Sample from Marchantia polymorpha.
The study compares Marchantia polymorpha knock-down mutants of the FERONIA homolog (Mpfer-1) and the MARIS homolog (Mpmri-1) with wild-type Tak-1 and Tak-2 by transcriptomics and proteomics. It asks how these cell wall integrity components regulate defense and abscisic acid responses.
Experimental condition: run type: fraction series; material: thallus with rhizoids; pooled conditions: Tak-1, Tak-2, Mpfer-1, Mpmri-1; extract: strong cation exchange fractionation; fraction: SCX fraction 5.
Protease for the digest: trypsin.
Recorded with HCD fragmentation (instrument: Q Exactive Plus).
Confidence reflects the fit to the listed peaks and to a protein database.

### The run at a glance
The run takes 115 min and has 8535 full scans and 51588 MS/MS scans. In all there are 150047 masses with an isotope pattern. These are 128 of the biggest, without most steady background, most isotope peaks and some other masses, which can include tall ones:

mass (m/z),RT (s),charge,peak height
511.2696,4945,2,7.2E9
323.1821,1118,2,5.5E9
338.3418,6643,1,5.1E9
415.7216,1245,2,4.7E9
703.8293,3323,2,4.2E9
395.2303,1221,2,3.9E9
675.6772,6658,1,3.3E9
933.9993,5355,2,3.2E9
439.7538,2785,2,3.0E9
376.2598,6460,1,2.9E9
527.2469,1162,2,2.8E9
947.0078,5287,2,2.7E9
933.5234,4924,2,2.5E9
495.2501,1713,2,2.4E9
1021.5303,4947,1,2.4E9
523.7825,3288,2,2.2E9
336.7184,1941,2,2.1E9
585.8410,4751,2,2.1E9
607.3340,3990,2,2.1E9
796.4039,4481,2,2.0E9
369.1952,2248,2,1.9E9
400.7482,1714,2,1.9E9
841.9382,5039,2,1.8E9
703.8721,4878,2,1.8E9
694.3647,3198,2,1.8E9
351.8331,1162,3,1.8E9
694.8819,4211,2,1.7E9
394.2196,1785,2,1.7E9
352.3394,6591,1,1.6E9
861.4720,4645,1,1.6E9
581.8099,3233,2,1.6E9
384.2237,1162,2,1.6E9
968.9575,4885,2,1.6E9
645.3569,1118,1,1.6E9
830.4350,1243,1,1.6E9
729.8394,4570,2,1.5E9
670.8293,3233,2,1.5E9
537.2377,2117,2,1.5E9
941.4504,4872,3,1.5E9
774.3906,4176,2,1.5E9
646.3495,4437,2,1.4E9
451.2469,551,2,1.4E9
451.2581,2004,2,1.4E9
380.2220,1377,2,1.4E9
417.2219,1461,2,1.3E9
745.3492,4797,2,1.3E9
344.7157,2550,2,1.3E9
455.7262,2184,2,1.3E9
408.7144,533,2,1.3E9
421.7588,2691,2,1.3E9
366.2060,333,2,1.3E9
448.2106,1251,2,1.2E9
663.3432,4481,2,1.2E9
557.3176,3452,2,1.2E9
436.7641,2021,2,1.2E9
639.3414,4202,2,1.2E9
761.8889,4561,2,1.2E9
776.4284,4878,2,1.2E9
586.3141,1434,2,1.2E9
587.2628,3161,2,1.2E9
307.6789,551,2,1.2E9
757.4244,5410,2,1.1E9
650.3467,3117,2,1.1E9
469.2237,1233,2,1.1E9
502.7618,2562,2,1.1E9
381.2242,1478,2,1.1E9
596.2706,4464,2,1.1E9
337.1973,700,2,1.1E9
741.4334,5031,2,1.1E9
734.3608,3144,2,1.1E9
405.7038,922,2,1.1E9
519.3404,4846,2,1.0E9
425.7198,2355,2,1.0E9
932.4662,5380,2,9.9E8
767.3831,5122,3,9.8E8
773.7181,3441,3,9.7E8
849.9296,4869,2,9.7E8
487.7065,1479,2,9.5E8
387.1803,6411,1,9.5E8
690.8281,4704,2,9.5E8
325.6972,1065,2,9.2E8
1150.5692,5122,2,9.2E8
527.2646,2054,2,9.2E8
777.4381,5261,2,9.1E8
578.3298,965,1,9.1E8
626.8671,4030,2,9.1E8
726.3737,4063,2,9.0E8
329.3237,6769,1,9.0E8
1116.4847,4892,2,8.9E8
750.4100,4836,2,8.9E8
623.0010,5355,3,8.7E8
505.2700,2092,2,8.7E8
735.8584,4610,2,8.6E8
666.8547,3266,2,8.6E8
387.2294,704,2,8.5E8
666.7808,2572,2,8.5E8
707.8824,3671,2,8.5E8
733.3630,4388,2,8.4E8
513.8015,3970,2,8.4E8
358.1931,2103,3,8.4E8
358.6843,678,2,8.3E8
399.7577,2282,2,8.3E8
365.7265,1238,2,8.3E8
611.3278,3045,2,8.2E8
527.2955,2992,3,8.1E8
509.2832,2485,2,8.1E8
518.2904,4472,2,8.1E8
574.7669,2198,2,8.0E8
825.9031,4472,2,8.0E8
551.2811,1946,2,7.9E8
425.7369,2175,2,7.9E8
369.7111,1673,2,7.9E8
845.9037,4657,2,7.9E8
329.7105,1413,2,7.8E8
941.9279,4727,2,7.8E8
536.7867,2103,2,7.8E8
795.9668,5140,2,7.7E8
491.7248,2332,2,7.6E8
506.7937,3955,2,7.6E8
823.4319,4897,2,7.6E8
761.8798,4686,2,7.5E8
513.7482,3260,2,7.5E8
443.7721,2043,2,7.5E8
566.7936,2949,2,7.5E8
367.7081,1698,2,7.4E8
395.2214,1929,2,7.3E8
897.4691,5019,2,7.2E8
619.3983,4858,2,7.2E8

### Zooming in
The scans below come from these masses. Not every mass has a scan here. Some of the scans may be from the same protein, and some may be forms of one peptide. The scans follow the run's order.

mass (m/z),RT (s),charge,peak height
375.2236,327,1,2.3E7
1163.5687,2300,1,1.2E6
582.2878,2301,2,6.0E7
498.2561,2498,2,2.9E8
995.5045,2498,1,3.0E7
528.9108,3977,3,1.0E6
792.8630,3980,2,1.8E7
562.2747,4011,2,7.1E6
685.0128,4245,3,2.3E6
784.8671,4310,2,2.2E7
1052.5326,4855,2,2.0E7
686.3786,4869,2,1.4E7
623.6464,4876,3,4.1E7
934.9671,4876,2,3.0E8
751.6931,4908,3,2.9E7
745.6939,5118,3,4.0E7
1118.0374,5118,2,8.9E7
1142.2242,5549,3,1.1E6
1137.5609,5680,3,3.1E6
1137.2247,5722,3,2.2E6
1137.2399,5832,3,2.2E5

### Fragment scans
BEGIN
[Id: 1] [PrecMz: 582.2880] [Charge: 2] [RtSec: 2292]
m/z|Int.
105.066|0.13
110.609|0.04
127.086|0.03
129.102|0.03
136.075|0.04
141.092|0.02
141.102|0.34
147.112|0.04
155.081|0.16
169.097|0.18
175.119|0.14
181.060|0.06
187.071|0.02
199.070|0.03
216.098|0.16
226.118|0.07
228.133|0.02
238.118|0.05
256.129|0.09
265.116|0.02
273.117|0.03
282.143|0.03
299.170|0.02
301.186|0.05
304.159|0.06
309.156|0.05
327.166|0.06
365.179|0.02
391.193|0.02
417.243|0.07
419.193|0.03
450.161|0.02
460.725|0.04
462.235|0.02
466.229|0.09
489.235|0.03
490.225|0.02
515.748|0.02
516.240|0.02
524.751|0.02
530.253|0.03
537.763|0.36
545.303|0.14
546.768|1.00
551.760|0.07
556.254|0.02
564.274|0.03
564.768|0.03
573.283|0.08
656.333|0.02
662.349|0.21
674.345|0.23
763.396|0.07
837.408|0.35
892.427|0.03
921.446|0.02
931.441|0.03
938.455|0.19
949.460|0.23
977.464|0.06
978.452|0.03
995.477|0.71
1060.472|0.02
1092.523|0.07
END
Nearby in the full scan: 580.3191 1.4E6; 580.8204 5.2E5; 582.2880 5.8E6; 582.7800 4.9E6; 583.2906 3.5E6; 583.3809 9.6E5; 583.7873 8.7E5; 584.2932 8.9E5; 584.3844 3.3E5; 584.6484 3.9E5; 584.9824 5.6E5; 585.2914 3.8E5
Top hit: APGTYEQLER
Reliability: firm
From: glutamate-1-semialdehyde 2,1-aminomutase (MARPO_0094s0038, A0A2R6WG96)
Identified fragments: 546.768 -> y9(2+) | 995.477 -> y8 | 537.763 -> y9-H2O(2+) | 837.408 -> y6 | 141.102 -> a2 | 674.345 -> y5 | 938.455 -> y7 | 169.097 -> b2 | 155.081 -> int(PG) | 175.119 -> y1 | 545.303 -> y4 | 256.129 -> int(PGT) | 573.283 -> parent-H2O(2+) | 417.243 -> y3 | 1092.523 -> y9 | 226.118 -> b3 | 304.159 -> y2 | 977.464 -> y8-H2O | 327.166 -> b4 | 309.156 -> b4-H2O | 238.118 -> int(PGT-H2O) | 460.725 -> y7-H2O(2+) | 136.075 -> Y immonium | 419.193 -> int(PGTY) | 127.086 -> int(PG-CO) | 489.235 -> y8-H2O(2+) | 978.452 -> y8-NH3 | 299.170 -> a4 | 656.333 -> y5-H2O | 265.116 -> int(TY) | 490.225 -> b5 | 462.235 -> a5

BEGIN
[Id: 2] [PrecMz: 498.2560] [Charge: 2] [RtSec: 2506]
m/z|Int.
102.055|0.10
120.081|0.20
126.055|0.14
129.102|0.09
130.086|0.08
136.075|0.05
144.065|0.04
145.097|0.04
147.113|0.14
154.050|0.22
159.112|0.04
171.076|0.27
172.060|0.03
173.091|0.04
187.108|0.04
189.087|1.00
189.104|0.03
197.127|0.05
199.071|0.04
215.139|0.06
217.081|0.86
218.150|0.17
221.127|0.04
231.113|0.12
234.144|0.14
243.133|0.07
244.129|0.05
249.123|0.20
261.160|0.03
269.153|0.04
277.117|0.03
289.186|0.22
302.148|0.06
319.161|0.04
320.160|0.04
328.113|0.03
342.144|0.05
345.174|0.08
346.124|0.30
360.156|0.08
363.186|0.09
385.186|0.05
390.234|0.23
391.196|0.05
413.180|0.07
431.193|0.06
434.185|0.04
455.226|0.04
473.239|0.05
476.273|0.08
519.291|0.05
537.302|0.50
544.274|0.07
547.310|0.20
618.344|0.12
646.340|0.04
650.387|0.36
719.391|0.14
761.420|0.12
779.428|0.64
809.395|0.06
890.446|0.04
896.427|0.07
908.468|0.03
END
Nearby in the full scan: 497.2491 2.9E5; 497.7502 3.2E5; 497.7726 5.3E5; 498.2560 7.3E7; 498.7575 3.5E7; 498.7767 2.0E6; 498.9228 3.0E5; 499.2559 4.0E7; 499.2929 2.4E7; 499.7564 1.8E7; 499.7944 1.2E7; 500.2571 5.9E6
Top hit: SEEIFTAAK
Reliability: firm
From: glutamate-1-semialdehyde 2,1-aminomutase (MARPO_0094s0038, A0A2R6WG96)
Identified fragments: 189.087 -> a2 | 217.081 -> b2 | 779.428 -> y7 | 537.302 -> y5 | 650.387 -> y6 | 346.124 -> b3 | 390.234 -> y4 | 289.186 -> y3 | 249.123 -> int(FT) | 120.081 -> F immonium | 218.150 -> y2 | 147.113 -> y1 | 231.113 -> int(FT-H2O) | 761.420 -> y7-H2O | 102.055 -> E immonium | 129.102 -> y1-H2O | 130.086 -> y1-NH3 | 243.133 -> int(EI) | 302.148 -> int(FTA-H2O) | 215.139 -> int(EI-CO) | 519.291 -> y5-H2O | 391.196 -> int(FTAA) | 244.129 -> int(TAA) | 221.127 -> int(FT-CO) | 320.160 -> int(FTA) | 269.153 -> y5(2+) | 145.097 -> int(TA-CO) | 173.091 -> int(TA) | 187.108 -> y4-NH3(2+) | 199.071 -> b2-H2O | 328.113 -> b3-H2O | 908.468 -> y8 | 261.160 -> int(IF)

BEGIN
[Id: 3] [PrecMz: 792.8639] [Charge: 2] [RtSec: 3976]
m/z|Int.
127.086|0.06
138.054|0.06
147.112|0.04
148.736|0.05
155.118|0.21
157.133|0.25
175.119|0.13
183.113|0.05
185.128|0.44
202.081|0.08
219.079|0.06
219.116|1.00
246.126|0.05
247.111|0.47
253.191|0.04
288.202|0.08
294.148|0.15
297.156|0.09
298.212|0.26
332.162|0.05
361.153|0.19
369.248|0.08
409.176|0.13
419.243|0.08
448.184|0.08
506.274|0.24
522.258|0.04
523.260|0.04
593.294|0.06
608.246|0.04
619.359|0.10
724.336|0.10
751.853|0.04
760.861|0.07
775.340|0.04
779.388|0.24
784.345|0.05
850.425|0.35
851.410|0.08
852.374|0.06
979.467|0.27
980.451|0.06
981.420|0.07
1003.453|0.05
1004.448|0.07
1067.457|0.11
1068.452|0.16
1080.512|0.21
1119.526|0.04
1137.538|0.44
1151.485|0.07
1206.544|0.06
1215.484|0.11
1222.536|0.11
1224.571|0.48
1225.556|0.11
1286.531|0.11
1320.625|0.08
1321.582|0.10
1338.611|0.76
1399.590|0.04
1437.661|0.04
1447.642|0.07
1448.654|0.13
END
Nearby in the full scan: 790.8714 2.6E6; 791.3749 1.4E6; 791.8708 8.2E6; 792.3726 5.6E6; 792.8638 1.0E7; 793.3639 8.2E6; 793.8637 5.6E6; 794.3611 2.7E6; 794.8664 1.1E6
Top hit: M(ox)VNSGTEAC(cam)LSMLR
Reliability: firm
From: glutamate-1-semialdehyde 2,1-aminomutase (MARPO_0094s0038, A0A2R6WG96)
Identified fragments: 219.116 -> a2 | 1338.611 -> y12 | 1224.571 -> y11 | 247.111 -> b2 | 1137.538 -> y10 | 850.425 -> y7 | 979.467 -> y8 | 779.388 -> y6 | 506.274 -> y4 | 1080.512 -> y9 | 361.153 -> b3 | 175.119 -> y1 | 1321.582 -> y12-NH3 | 619.359 -> y5 | 297.156 -> b3-CH4SO | 419.243 -> y3 | 288.202 -> y2 | 202.081 -> int(NS) | 448.184 -> b4 | 760.861 -> parent-CH4SO(2+) | 219.079 -> int(SM) | 784.345 -> parent-NH3(2+) | 332.162 -> int(LSM) | 183.113 -> b2-CH4SO | 1119.526 -> y10-H2O

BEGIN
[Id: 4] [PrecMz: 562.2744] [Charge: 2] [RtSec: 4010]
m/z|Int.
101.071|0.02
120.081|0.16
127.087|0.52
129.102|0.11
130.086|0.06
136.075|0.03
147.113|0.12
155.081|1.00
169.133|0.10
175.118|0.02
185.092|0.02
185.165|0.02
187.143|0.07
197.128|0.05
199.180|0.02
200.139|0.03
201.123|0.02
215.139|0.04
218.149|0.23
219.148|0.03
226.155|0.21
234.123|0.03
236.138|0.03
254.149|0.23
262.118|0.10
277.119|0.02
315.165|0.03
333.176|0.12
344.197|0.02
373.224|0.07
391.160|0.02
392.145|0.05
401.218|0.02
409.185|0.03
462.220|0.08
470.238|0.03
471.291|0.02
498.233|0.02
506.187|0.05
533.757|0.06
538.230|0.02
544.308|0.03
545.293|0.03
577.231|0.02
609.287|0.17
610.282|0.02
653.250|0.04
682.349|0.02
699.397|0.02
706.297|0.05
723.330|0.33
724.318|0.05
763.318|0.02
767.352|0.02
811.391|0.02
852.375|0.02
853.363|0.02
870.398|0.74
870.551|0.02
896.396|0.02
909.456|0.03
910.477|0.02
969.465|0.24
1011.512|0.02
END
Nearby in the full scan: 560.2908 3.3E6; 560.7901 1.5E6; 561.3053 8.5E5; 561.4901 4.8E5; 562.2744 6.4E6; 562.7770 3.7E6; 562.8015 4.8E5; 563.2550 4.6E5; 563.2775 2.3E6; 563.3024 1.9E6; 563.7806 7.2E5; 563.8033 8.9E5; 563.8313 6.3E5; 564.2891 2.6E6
Top hit: GPVFNFEDAK
Reliability: firm
From: glutamate-1-semialdehyde 2,1-aminomutase (MARPO_0094s0038, A0A2R6WG96)
Identified fragments: 155.081 -> b2 | 870.398 -> y7 | 127.087 -> a2 | 723.330 -> y6 | 969.465 -> y8 | 218.149 -> y2 | 254.149 -> b3 | 226.155 -> a3 | 609.287 -> y5 | 120.081 -> F immonium | 147.113 -> y1 | 333.176 -> y3 | 129.102 -> y1-H2O | 169.133 -> int(PV-CO) | 262.118 -> int(FN) | 462.220 -> y4 | 373.224 -> a4 | 130.086 -> y1-NH3 | 197.128 -> int(PV) | 506.187 -> int(NFED) | 392.145 -> int(FED) | 706.297 -> y6-NH3 | 234.123 -> int(FN-CO) | 200.139 -> y2-H2O | 409.185 -> int(FNF) | 236.138 -> b3-H2O | 315.165 -> y3-H2O | 401.218 -> b4 | 853.363 -> y7-NH3 | 498.233 -> b5-NH3 | 344.197 -> int(PVF) | 201.123 -> y2-NH3 | 391.160 -> int(NFE) | 277.119 -> int(FE) | 538.230 -> int(FNFE)

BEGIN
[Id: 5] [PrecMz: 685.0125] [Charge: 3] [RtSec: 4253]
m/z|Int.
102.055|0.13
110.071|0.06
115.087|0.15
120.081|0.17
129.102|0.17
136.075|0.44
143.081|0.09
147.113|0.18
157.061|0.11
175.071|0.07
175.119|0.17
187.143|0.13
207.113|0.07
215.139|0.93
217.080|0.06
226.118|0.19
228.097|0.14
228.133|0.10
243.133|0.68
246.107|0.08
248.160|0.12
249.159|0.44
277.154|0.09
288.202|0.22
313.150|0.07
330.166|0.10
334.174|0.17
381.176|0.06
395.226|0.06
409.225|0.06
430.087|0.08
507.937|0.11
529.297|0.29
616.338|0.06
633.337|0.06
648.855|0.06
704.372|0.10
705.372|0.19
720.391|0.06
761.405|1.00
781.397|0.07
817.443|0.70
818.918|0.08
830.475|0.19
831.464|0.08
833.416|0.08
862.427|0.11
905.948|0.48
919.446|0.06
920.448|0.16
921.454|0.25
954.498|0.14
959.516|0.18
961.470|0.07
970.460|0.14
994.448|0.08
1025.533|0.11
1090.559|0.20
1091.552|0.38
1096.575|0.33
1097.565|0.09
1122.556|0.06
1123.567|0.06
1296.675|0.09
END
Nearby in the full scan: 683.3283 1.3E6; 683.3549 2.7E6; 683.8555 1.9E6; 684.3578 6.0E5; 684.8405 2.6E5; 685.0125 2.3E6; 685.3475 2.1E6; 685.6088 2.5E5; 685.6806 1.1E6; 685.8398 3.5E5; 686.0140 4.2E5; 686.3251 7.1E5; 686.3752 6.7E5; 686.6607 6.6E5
Top hit: IESSDPQSIAAHPPVEFTK
Reliability: firm
From: Signal peptidase complex subunit 2 (Mp_1g06520, A0AAF6AM81)
Identified fragments: 761.405 -> y14(2+) | 215.139 -> a2 | 817.443 -> y7 | 243.133 -> b2 | 905.948 -> y17(2+) | 1096.575 -> y10 | 226.118 -> int(PQ) | 147.113 -> y1 | 120.081 -> F immonium | 129.102 -> y1-H2O | 115.087 -> int(AA-CO) | 954.498 -> y8 | 970.460 -> y18(2+) | 102.055 -> E immonium | 248.160 -> y2 | 1025.533 -> y9 | 862.427 -> y16(2+) | 704.372 -> y13-NH3(2+) | 330.166 -> b3 | 143.081 -> int(AA) | 1296.675 -> y12 | 818.918 -> y15(2+) | 313.150 -> int(PQS) | 961.470 -> y18-H2O(2+) | 648.855 -> y12(2+) | 720.391 -> y6 | 217.080 -> int(ES) | 395.226 -> y3 | 110.071 -> H immonium | 409.225 -> y7(2+)
Likely also present: SSAYETLNEVVR (2+, m/z 684.34): 175.071 -> b2 | 175.119 -> y1 | 246.107 -> b3 | 616.338 -> y5 | 830.475 -> y7 | 959.516 -> y8

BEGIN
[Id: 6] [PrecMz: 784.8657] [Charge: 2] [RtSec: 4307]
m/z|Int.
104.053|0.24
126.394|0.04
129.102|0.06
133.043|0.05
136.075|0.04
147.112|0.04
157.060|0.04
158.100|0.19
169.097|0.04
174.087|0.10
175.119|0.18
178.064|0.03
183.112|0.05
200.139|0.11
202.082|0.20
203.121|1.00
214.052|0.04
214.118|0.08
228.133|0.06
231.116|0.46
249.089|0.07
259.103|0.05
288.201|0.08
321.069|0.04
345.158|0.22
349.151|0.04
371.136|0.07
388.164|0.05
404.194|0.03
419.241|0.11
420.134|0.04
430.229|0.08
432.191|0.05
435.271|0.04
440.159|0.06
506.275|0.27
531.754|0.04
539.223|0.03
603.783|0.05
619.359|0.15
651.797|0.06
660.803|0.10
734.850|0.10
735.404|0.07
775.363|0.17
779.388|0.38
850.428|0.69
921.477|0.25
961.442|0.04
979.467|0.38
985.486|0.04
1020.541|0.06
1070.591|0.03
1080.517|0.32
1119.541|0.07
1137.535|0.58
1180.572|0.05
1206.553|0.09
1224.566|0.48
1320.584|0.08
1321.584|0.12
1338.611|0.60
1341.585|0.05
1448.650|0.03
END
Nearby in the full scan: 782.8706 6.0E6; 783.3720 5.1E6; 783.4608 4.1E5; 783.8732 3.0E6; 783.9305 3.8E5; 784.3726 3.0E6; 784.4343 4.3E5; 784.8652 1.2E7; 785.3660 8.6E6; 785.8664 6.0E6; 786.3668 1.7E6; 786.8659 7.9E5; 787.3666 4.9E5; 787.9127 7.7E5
Relative to scan 3, this peptide measures about 16.00 Da lighter. Shared peaks include scan 3's y5, y6, y7, y8, y9, y10, y11 and y12. Moved by the same mass: that scan's b2 to 231.116, b3 to 345.158, b4 to 432.191.
Top hit: MVNSGTEAC(cam)LSMLR
Reliability: firm
From: glutamate-1-semialdehyde 2,1-aminomutase (MARPO_0094s0038, A0A2R6WG96)
Identified fragments: 203.121 -> a2 | 850.428 -> y7 | 1338.611 -> y12 | 1137.535 -> y10 | 1224.566 -> y11 | 231.116 -> b2 | 979.467 -> y8 | 779.388 -> y6 | 1080.517 -> y9 | 506.275 -> y4 | 104.053 -> M immonium | 345.158 -> b3 | 202.082 -> int(NS) | 175.119 -> y1 | 619.359 -> y5 | 1321.584 -> y12-NH3 | 419.241 -> y3 | 174.087 -> int(NS-CO) | 660.803 -> y12-H2O(2+) | 1206.553 -> y11-H2O | 288.201 -> y2 | 214.118 -> int(VN) | 432.191 -> b4 | 603.783 -> y11-H2O(2+) | 133.043 -> C(cam) immonium | 259.103 -> int(NSG) | 531.754 -> y9-H2O(2+) | 404.194 -> a4

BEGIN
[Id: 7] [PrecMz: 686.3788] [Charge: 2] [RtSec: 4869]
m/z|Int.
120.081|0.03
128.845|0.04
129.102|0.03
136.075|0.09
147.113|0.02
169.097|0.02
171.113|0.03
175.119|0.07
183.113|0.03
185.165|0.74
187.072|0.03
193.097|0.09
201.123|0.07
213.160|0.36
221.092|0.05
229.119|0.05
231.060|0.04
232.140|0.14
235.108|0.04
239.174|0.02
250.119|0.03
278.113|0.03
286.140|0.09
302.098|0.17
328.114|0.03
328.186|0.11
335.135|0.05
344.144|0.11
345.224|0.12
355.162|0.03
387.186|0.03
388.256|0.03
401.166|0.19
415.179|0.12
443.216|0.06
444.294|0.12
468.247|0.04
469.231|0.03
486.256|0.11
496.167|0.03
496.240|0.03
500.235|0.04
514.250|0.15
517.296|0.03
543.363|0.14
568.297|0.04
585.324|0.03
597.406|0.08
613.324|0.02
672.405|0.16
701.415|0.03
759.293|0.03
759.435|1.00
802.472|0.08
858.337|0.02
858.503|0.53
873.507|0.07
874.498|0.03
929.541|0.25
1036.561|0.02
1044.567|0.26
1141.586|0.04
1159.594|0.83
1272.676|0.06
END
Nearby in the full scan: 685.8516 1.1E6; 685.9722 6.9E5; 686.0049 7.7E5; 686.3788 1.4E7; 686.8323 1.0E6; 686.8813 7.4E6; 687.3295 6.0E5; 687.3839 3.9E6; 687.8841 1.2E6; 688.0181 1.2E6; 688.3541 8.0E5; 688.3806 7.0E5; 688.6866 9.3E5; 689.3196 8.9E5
Top hit: VLDDAVSEVVLGR
Reliability: firm
From: Signal peptidase complex subunit 2 (Mp_1g06520, A0AAF6AM81)
Identified fragments: 759.435 -> y7 | 1159.594 -> y11 | 185.165 -> a2 | 858.503 -> y8 | 213.160 -> b2 | 1044.567 -> y10 | 929.541 -> y9 | 401.166 -> int(DDAV) | 302.098 -> int(DDA) | 672.405 -> y6 | 514.250 -> b5 | 232.140 -> y2 | 543.363 -> y5 | 345.224 -> y3 | 444.294 -> y4 | 415.179 -> int(LDDA) | 486.256 -> a5 | 344.144 -> int(LDD) | 328.186 -> b3 | 286.140 -> int(DAV) | 175.119 -> y1 | 201.123 -> int(LD-CO) | 443.216 -> b4 | 1272.676 -> y12 | 229.119 -> int(LD) | 231.060 -> int(DD) | 1141.586 -> y11-H2O | 387.186 -> int(AVSE) | 496.240 -> b5-H2O | 171.113 -> int(AV) | 187.072 -> int(DA) | 585.324 -> a6 | 613.324 -> b6

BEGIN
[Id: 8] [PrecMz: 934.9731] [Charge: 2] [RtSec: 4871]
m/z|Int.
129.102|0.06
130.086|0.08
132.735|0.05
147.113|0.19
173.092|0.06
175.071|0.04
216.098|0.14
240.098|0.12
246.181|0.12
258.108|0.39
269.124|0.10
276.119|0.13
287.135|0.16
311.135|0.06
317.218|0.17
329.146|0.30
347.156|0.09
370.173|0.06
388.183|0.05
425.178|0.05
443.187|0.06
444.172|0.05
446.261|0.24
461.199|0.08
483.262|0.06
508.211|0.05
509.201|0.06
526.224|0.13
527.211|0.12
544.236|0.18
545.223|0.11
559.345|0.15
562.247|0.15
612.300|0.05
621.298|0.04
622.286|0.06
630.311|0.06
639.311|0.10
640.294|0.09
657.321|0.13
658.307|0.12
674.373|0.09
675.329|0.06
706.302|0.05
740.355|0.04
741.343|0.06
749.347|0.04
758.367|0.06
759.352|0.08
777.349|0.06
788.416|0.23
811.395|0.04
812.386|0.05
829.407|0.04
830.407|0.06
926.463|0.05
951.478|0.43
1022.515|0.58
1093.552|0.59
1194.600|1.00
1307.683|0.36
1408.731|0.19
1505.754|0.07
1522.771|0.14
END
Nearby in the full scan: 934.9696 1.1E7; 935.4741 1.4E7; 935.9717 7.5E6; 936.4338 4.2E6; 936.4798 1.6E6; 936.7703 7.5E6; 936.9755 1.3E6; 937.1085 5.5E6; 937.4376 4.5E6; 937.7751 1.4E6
Top hit: SSTANTLTAAYNDIEAVK
Reliability: good
From: glutamate-1-semialdehyde 2,1-aminomutase (MARPO_0094s0038, A0A2R6WG96)
Identified fragments: 1194.600 -> y11 | 1093.552 -> y10 | 1022.515 -> y9 | 951.478 -> y8 | 258.108 -> b3-H2O | 1307.683 -> y12 | 329.146 -> b4-H2O | 446.261 -> y4 | 788.416 -> y7 | 1408.731 -> y13 | 147.113 -> y1 | 544.236 -> b6-H2O | 317.218 -> y3 | 287.135 -> int(TAN) | 562.247 -> b6 | 559.345 -> y5 | 216.098 -> int(NT) | 1522.771 -> y14 | 657.321 -> b7-H2O | 276.119 -> b3 | 246.181 -> y2 | 658.307 -> b7-NH3 | 545.223 -> b6-NH3 | 269.124 -> int(TAN-H2O) | 347.156 -> b4 | 674.373 -> y6 | 461.199 -> b5 | 130.086 -> y1-NH3 | 759.352 -> b8-NH3 | 1505.754 -> y14-NH3 | 758.367 -> b8-H2O | 173.092 -> int(TA) | 129.102 -> y1-H2O | 443.187 -> b5-H2O | 675.329 -> b7 | 388.183 -> int(TANT) | 444.172 -> b5-NH3 | 175.071 -> b2 | 829.407 -> b9-H2O

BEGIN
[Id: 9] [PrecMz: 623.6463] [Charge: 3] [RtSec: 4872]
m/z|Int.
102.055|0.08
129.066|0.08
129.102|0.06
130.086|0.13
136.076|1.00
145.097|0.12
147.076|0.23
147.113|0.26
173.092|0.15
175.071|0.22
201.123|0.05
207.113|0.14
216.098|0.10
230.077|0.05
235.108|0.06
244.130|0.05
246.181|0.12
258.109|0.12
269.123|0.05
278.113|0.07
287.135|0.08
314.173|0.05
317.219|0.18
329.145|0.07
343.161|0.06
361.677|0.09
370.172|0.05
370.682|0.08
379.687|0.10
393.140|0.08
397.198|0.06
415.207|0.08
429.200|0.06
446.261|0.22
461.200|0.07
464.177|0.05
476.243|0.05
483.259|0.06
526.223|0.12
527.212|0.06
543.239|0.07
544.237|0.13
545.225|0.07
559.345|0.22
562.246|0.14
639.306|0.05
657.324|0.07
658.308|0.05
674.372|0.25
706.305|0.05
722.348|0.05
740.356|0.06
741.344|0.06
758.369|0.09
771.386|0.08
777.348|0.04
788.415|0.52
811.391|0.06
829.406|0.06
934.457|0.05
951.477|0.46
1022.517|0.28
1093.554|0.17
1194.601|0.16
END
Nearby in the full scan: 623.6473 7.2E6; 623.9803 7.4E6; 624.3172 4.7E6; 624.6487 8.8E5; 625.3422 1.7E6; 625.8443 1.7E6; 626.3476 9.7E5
Same neutral mass as scan 8, at another charge and at about the same time. Shared peaks include scan 8's y4, y5, y6, y7, y8, y9, y10 and y11.
Top hit: SSTANTLTAAYNDIEAVK
Reliability: firm
From: glutamate-1-semialdehyde 2,1-aminomutase (MARPO_0094s0038, A0A2R6WG96)
Identified fragments: 136.076 -> Y immonium | 788.415 -> y7 | 951.477 -> y8 | 1022.517 -> y9 | 147.113 -> y1 | 674.372 -> y6 | 147.076 -> a2 | 446.261 -> y4 | 175.071 -> b2 | 559.345 -> y5 | 317.219 -> y3 | 1093.554 -> y10 | 1194.601 -> y11 | 173.092 -> int(TA) | 207.113 -> int(AY-CO) | 562.246 -> b6 | 130.086 -> y1-NH3 | 544.237 -> b6-H2O | 246.181 -> y2 | 258.109 -> b3-H2O | 145.097 -> int(TA-CO) | 216.098 -> int(NT) | 758.369 -> b8-H2O | 287.135 -> int(TAN) | 102.055 -> E immonium | 393.140 -> int(YND) | 771.386 -> y7-NH3 | 461.200 -> b5 | 329.145 -> b4-H2O | 657.324 -> b7-H2O | 545.225 -> b6-NH3 | 278.113 -> int(YN) | 429.200 -> int(DIEA) | 829.406 -> b9-H2O | 129.102 -> y1-H2O | 343.161 -> int(NDI) | 235.108 -> int(AY) | 314.173 -> int(IEA) | 230.077 -> int(ND) | 464.177 -> int(AYND) | 244.130 -> int(TAA) | 658.308 -> b7-NH3 | 476.243 -> y8(2+) | 934.457 -> y8-NH3 | 269.123 -> int(TAN-H2O)

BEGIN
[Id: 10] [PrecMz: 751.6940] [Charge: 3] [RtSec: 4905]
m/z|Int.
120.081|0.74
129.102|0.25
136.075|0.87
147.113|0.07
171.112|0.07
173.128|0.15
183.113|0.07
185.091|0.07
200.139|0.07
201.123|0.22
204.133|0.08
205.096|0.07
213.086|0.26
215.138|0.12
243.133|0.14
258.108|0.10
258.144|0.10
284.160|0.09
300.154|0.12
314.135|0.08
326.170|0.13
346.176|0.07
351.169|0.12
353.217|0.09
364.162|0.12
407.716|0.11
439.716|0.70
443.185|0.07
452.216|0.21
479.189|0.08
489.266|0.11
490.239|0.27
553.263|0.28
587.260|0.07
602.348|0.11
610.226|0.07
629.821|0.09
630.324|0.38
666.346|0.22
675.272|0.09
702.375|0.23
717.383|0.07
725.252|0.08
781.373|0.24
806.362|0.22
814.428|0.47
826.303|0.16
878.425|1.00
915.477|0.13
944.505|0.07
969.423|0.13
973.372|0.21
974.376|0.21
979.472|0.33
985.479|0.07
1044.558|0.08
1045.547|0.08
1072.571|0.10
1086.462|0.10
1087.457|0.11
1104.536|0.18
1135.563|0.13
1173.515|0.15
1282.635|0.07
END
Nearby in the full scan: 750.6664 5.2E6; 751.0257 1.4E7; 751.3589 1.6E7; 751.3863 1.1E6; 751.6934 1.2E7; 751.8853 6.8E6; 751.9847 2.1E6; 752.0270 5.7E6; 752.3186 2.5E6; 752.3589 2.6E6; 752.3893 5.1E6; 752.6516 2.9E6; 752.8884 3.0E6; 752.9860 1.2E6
Top hit: ISYGGAQEYFGVTPDITTM(ox)GK isolated at M+2
Reliability: firm
From: glutamate-1-semialdehyde 2,1-aminomutase (MARPO_0094s0038, A0A2R6WG96)
Identified fragments: 878.425 -> y8 | 136.075 -> Y immonium | 120.081 -> F immonium | 439.716 -> y8(2+) | 814.428 -> y8-CH4SO | 979.472 -> y9 | 553.263 -> y5 | 490.239 -> y9(2+) | 213.086 -> int(PD) | 129.102 -> y1-H2O | 781.373 -> y7 | 201.123 -> b2 | 666.346 -> y6 | 806.362 -> b8 | 452.216 -> y4 | 173.128 -> a2 | 1173.515 -> b11 | 969.423 -> b9 | 915.477 -> y9-CH4SO | 326.170 -> int(PDI) | 1135.563 -> y11 | 215.138 -> int(IT) | 351.169 -> y3 | 489.266 -> y5-CH4SO | 407.716 -> y8-CH4SO(2+) | 602.348 -> y6-CH4SO | 258.144 -> int(GVT) | 258.108 -> int(QE) | 204.133 -> y2 | 314.135 -> int(TPD) | 185.091 -> int(PD-CO) | 1282.635 -> y12 | 183.113 -> b2-H2O | 147.113 -> y1 | 205.096 -> int(FG) | 346.176 -> b3-H2O

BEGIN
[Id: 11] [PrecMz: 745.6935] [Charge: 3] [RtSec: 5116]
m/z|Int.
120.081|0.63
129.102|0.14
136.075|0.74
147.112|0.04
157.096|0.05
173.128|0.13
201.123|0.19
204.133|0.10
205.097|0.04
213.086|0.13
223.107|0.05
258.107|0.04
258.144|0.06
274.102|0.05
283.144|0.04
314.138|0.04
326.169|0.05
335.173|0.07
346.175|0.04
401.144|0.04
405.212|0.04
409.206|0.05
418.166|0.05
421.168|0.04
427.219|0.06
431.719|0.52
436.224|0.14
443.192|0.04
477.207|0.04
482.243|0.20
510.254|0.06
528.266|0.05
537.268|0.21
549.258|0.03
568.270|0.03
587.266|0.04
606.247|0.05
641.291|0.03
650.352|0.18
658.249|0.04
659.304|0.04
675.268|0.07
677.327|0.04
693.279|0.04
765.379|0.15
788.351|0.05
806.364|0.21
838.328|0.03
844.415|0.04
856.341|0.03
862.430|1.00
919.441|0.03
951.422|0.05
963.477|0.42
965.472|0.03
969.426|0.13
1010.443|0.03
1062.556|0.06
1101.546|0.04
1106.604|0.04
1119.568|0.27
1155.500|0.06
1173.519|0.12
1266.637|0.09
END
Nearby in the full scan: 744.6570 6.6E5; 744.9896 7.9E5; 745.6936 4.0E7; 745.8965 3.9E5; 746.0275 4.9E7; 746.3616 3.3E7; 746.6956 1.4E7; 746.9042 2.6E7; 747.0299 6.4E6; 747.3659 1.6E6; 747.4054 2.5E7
Top hit: ISYGGAQEYFGVTPDITTMGK
Reliability: firm
From: glutamate-1-semialdehyde 2,1-aminomutase (MARPO_0094s0038, A0A2R6WG96)
Identified fragments: 862.430 -> y8 | 136.075 -> Y immonium | 120.081 -> F immonium | 431.719 -> y8(2+) | 963.477 -> y9 | 1119.568 -> y11 | 537.268 -> y5 | 806.364 -> b8 | 482.243 -> y9(2+) | 201.123 -> b2 | 650.352 -> y6 | 765.379 -> y7 | 129.102 -> y1-H2O | 436.224 -> y4 | 969.426 -> b9 | 173.128 -> a2 | 213.086 -> int(PD) | 1173.519 -> b11 | 204.133 -> y2 | 1266.637 -> y12 | 335.173 -> y3 | 258.144 -> int(GVT) | 1155.500 -> b11-H2O | 427.219 -> int(TPDI) | 326.169 -> int(PDI) | 788.351 -> b8-H2O | 951.422 -> b9-H2O | 528.266 -> int(PDITT) | 157.096 -> int(GV) | 205.097 -> int(FG) | 677.327 -> b7 | 147.112 -> y1 | 258.107 -> int(QE) | 421.168 -> int(QEY) | 844.415 -> y8-H2O | 659.304 -> int(PDITTM) | 346.175 -> b3-H2O | 405.212 -> int(FGVT)

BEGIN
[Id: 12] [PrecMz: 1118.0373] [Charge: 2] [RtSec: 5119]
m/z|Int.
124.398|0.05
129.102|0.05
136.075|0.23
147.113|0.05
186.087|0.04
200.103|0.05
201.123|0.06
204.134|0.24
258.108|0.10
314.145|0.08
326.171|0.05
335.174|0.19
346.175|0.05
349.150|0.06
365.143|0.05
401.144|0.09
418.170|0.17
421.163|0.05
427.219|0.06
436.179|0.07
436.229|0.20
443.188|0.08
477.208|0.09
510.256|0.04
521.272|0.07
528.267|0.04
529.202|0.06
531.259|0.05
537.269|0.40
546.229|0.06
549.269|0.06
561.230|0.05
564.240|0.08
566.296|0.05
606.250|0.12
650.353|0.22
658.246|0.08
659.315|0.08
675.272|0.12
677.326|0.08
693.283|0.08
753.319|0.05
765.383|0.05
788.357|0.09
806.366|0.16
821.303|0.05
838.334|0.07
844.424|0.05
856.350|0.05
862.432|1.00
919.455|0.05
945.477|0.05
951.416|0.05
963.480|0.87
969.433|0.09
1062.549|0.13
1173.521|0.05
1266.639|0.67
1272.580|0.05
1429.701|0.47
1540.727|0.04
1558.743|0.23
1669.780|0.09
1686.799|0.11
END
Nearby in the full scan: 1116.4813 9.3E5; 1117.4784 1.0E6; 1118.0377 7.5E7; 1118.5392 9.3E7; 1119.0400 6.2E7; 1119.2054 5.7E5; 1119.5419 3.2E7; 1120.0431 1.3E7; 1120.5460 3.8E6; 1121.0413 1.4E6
The same neutral mass as scan 11, at another charge and at about the same time. Recurring here: that scan's y2, y3, y5, y6, y7, y8, y9 and y12.
Top hit: ISYGGAQEYFGVTPDITTMGK
Reliability: firm
From: glutamate-1-semialdehyde 2,1-aminomutase (MARPO_0094s0038, A0A2R6WG96)
Identified fragments: 862.432 -> y8 | 963.480 -> y9 | 1266.639 -> y12 | 1429.701 -> y13 | 537.269 -> y5 | 204.134 -> y2 | 1558.743 -> y14 | 136.075 -> Y immonium | 650.353 -> y6 | 335.174 -> y3 | 806.366 -> b8 | 1062.549 -> y10 | 1686.799 -> y15 | 258.108 -> int(QE) | 1669.780 -> y15-NH3 | 788.357 -> b8-H2O | 969.433 -> b9 | 677.326 -> b7 | 314.145 -> int(GGAQ) | 659.315 -> b7-H2O | 521.272 -> a6 | 427.219 -> int(TPDI) | 549.269 -> b6 | 349.150 -> int(YGGA) | 201.123 -> b2 | 200.103 -> int(AQ) | 951.416 -> b9-H2O | 346.175 -> b3-H2O | 765.383 -> y7 | 531.259 -> b6-H2O | 844.424 -> y8-H2O | 365.143 -> int(SYGG) | 129.102 -> y1-H2O | 1173.521 -> b11 | 326.171 -> int(PDI) | 1272.580 -> b12 | 147.113 -> y1 | 945.477 -> y9-H2O | 186.087 -> int(GGA) | 1540.727 -> y14-H2O | 528.267 -> int(PDITT)

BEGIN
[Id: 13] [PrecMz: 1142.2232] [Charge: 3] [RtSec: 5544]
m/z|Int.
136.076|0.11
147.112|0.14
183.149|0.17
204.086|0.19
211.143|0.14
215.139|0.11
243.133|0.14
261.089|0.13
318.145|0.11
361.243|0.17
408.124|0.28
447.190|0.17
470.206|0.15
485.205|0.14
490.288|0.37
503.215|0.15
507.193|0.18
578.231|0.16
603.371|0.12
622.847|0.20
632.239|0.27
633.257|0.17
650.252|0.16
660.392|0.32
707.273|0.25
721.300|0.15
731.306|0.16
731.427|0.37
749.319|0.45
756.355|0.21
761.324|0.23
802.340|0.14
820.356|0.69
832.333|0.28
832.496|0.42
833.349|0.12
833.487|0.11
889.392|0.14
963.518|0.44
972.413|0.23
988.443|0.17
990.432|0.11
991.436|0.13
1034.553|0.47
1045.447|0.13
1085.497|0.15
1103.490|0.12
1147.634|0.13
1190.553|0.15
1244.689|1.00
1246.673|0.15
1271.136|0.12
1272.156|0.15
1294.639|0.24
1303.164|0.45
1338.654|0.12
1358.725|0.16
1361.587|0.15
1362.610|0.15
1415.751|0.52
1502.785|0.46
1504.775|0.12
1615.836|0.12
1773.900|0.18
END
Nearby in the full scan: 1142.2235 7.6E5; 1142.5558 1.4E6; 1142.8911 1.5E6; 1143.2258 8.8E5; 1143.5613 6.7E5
Top hit: EIMEM(ox)VAPAGPM(ox)YQAGTLSGNPLAMTAGIETLK
Reliability: firm
From: glutamate-1-semialdehyde 2,1-aminomutase (MARPO_0094s0038, A0A2R6WG96)
Identified fragments: 1244.689 -> y12 | 820.356 -> b7 | 1415.751 -> y14 | 1034.553 -> y10 | 1502.785 -> y15 | 749.319 -> b6 | 963.518 -> y9 | 731.427 -> y7 | 490.288 -> y4 | 660.392 -> y6 | 408.124 -> int(MEM(ox)) | 632.239 -> b5-H2O | 1294.639 -> y26-NH3(2+) | 756.355 -> b7-CH4SO | 622.847 -> y12(2+) | 507.193 -> int(MEM(ox)V) | 447.190 -> int(EM(ox)VA) | 988.443 -> b9 | 183.149 -> int(PL-CO) | 361.243 -> y3 | 1358.725 -> y13 | 650.252 -> b5 | 731.306 -> b6-H2O | 503.215 -> b4 | 470.206 -> int(PAGPM(ox)) | 243.133 -> b2 | 485.205 -> b4-H2O | 802.340 -> b7-H2O | 211.143 -> int(PL) | 147.112 -> y1 | 1147.634 -> y11 | 261.089 -> int(ME) | 603.371 -> y5 | 215.139 -> a2 | 318.145 -> int(M(ox)VA) | 136.076 -> Y immonium

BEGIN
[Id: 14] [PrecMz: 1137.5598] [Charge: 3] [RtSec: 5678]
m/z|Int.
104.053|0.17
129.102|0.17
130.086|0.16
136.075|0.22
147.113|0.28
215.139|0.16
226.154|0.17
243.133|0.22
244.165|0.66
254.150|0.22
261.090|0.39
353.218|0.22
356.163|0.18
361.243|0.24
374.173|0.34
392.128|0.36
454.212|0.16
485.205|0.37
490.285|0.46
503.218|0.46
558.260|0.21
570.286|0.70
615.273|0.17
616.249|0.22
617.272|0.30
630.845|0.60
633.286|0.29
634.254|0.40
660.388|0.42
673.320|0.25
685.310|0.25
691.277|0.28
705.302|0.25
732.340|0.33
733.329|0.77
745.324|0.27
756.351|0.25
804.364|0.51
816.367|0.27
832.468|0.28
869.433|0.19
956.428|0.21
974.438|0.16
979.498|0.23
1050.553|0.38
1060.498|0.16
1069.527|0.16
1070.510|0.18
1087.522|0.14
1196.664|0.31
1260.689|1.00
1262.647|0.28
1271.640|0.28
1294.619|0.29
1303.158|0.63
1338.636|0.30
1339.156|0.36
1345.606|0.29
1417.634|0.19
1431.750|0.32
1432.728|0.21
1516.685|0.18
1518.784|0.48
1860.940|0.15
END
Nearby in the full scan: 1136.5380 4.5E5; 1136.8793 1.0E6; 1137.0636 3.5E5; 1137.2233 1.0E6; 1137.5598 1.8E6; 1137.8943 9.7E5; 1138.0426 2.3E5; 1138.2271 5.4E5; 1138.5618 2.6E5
Top hit: EIMEMVAPAGPMYQAGTLSGNPLAM(ox)TAGIETLK isolated at M+2
Reliability: firm
From: glutamate-1-semialdehyde 2,1-aminomutase (MARPO_0094s0038, A0A2R6WG96)
Identified fragments: 1260.689 -> y12 | 733.329 -> b6 | 1303.158 -> y26(2+) | 630.845 -> y12(2+) | 804.364 -> b7 | 1518.784 -> y15 | 503.218 -> b4 | 490.285 -> y4 | 660.388 -> y6 | 634.254 -> b5 | 261.090 -> int(ME) | 1050.553 -> y10 | 485.205 -> b4-H2O | 392.128 -> int(MEM) | 374.173 -> b3 | 1431.750 -> y14 | 617.272 -> int(PAGPMY) | 1294.619 -> y26-NH3(2+) | 147.113 -> y1 | 832.468 -> y8 | 361.243 -> y3 | 979.498 -> y9 | 243.133 -> b2 | 616.249 -> b5-H2O | 136.075 -> Y immonium | 356.163 -> b3-H2O | 104.053 -> M immonium | 129.102 -> y1-H2O | 130.086 -> y1-NH3 | 215.139 -> a2 | 454.212 -> int(PAGPM) | 1860.940 -> y19

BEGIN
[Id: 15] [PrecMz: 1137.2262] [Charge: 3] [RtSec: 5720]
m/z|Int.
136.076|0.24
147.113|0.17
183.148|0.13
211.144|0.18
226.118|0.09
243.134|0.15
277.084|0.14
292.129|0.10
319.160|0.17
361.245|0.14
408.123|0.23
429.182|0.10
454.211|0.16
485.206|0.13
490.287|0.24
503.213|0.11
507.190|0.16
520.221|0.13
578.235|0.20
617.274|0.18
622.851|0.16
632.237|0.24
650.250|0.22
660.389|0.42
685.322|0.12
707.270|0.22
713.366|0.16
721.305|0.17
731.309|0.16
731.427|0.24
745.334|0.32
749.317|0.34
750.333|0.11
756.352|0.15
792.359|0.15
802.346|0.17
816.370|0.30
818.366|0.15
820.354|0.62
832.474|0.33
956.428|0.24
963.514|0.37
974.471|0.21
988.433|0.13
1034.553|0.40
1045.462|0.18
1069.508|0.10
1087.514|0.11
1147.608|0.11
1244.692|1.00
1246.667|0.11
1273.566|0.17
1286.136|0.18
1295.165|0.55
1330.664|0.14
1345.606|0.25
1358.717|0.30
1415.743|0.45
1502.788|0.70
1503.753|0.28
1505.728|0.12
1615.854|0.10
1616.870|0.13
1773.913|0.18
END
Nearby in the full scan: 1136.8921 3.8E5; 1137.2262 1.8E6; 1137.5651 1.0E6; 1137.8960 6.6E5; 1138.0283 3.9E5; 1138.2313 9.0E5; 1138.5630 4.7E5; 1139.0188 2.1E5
Top hit: EIMEM(ox)VAPAGPMYQAGTLSGNPLAMTAGIETLK isolated at M+1
Reliability: firm
From: glutamate-1-semialdehyde 2,1-aminomutase (MARPO_0094s0038, A0A2R6WG96)
Identified fragments: 1244.692 -> y12 | 1502.788 -> y15 | 820.354 -> b7 | 1295.165 -> y26(2+) | 1415.743 -> y14 | 660.389 -> y6 | 1034.553 -> y10 | 963.514 -> y9 | 749.317 -> b6 | 832.474 -> y8 | 1358.717 -> y13 | 136.076 -> Y immonium | 490.287 -> y4 | 632.237 -> b5-H2O | 731.427 -> y7 | 408.123 -> int(MEM(ox)) | 650.250 -> b5 | 617.274 -> int(PAGPMY) | 1286.136 -> y26-H2O(2+) | 211.144 -> int(PL) | 1045.462 -> b10 | 1773.913 -> y18 | 1273.566 -> b12 | 802.346 -> b7-H2O | 147.113 -> y1 | 731.309 -> b6-H2O | 622.851 -> y12(2+) | 454.211 -> int(PAGPM) | 507.190 -> int(MEM(ox)V) | 243.134 -> b2 | 792.359 -> a7 | 756.352 -> b7-CH4SO | 1330.664 -> y27(2+) | 361.245 -> y3 | 277.084 -> int(EM(ox)) | 988.433 -> b9 | 1616.870 -> y16 isotope | 485.206 -> b4-H2O | 520.221 -> int(PMYQ) | 183.148 -> int(PL-CO) | 685.322 -> b6-CH4SO | 503.213 -> b4 | 1615.854 -> y16 | 292.129 -> int(YQ) | 226.118 -> int(PAG)

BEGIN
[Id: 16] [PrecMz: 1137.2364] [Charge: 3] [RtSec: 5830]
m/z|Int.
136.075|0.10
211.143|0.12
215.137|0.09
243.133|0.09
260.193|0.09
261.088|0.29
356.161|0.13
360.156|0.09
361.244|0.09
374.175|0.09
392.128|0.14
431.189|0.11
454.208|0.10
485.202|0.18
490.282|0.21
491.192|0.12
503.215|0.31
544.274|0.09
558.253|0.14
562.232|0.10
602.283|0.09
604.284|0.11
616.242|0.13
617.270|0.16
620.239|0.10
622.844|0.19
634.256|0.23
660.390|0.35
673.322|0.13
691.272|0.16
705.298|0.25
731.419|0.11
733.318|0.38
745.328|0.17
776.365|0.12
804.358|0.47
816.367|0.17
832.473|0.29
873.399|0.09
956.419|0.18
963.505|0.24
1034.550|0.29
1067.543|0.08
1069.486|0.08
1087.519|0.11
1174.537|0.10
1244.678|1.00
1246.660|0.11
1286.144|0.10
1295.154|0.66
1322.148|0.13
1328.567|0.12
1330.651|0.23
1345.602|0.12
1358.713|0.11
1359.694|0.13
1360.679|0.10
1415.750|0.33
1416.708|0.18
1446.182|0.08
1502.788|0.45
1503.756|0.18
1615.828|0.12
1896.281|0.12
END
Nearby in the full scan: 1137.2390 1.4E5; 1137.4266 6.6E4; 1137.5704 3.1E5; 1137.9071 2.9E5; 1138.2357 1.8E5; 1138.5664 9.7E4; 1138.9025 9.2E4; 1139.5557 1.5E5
Top hit: EIMEMVAPAGPM(ox)YQAGTLSGNPLAMTAGIETLK isolated at M+1
Reliability: good
From: glutamate-1-semialdehyde 2,1-aminomutase (MARPO_0094s0038, A0A2R6WG96)
Identified fragments: 1244.678 -> y12 | 804.358 -> b7 | 1502.788 -> y15 | 733.318 -> b6 | 660.390 -> y6 | 1415.750 -> y14 | 503.215 -> b4 | 261.088 -> int(ME) | 832.473 -> y8 | 1034.550 -> y10 | 963.505 -> y9 | 634.256 -> b5 | 490.282 -> y4 | 622.844 -> y12(2+) | 485.202 -> b4-H2O | 392.128 -> int(MEM) | 356.161 -> b3-H2O | 616.242 -> b5-H2O | 211.143 -> int(PL) | 776.365 -> a7 | 731.419 -> y7 | 1358.713 -> y13 | 136.075 -> Y immonium | 374.175 -> b3 | 361.244 -> y3 | 360.156 -> int(EMV) | 260.193 -> y2 | 243.133 -> b2 | 215.137 -> a2

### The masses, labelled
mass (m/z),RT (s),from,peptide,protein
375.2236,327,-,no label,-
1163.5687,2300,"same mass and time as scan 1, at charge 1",APGTYEQLER,"glutamate-1-semialdehyde 2,1-aminomutase (A0A2R6WG96)"
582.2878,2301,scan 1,APGTYEQLER,"glutamate-1-semialdehyde 2,1-aminomutase (A0A2R6WG96)"
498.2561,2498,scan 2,SEEIFTAAK,"glutamate-1-semialdehyde 2,1-aminomutase (A0A2R6WG96)"
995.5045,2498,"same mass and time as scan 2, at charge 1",SEEIFTAAK,"glutamate-1-semialdehyde 2,1-aminomutase (A0A2R6WG96)"
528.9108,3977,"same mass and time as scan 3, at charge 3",M(ox)VNSGTEAC(cam)LSMLR,"glutamate-1-semialdehyde 2,1-aminomutase (A0A2R6WG96)"
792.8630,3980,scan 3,M(ox)VNSGTEAC(cam)LSMLR,"glutamate-1-semialdehyde 2,1-aminomutase (A0A2R6WG96)"
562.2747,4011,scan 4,GPVFNFEDAK,"glutamate-1-semialdehyde 2,1-aminomutase (A0A2R6WG96)"
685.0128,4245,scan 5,IESSDPQSIAAHPPVEFTK,Signal peptidase complex subunit 2 (A0AAF6AM81)
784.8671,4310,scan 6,MVNSGTEAC(cam)LSMLR,"glutamate-1-semialdehyde 2,1-aminomutase (A0A2R6WG96)"
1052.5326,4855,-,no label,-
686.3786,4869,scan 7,VLDDAVSEVVLGR,Signal peptidase complex subunit 2 (A0AAF6AM81)
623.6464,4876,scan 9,SSTANTLTAAYNDIEAVK,"glutamate-1-semialdehyde 2,1-aminomutase (A0A2R6WG96)"
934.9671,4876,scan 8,SSTANTLTAAYNDIEAVK,"glutamate-1-semialdehyde 2,1-aminomutase (A0A2R6WG96)"
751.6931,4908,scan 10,ISYGGAQEYFGVTPDITTM(ox)GK isolated at M+2,"glutamate-1-semialdehyde 2,1-aminomutase (A0A2R6WG96)"
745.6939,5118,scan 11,ISYGGAQEYFGVTPDITTMGK,"glutamate-1-semialdehyde 2,1-aminomutase (A0A2R6WG96)"
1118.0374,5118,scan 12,ISYGGAQEYFGVTPDITTMGK,"glutamate-1-semialdehyde 2,1-aminomutase (A0A2R6WG96)"
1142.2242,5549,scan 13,EIMEM(ox)VAPAGPM(ox)YQAGTLSGNPLAMTAGIETLK,"glutamate-1-semialdehyde 2,1-aminomutase (A0A2R6WG96)"
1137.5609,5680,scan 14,EIMEMVAPAGPMYQAGTLSGNPLAM(ox)TAGIETLK isolated at M+2,"glutamate-1-semialdehyde 2,1-aminomutase (A0A2R6WG96)"
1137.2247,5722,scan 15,EIMEM(ox)VAPAGPMYQAGTLSGNPLAMTAGIETLK isolated at M+1,"glutamate-1-semialdehyde 2,1-aminomutase (A0A2R6WG96)"
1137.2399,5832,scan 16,EIMEMVAPAGPM(ox)YQAGTLSGNPLAMTAGIETLK isolated at M+1,"glutamate-1-semialdehyde 2,1-aminomutase (A0A2R6WG96)"

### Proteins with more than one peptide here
- Scans 1, 2, 3, 4, 6, 8, 9, 10, 11, 12, 13, 14, 15 and 16: 7 peptides of glutamate-1-semialdehyde 2,1-aminomutase (MARPO_0094s0038, A0A2R6WG96). These scans cover residues 61-69, 168-181, 228-245, 302-322, 338-370, 374-383 and 419-428 of its 482 residues.
- Scans 5 and 7: 2 peptides of Signal peptidase complex subunit 2 (Mp_1g06520, A0AAF6AM81). These scans cover residues 38-50 and 148-166 of its 228 residues.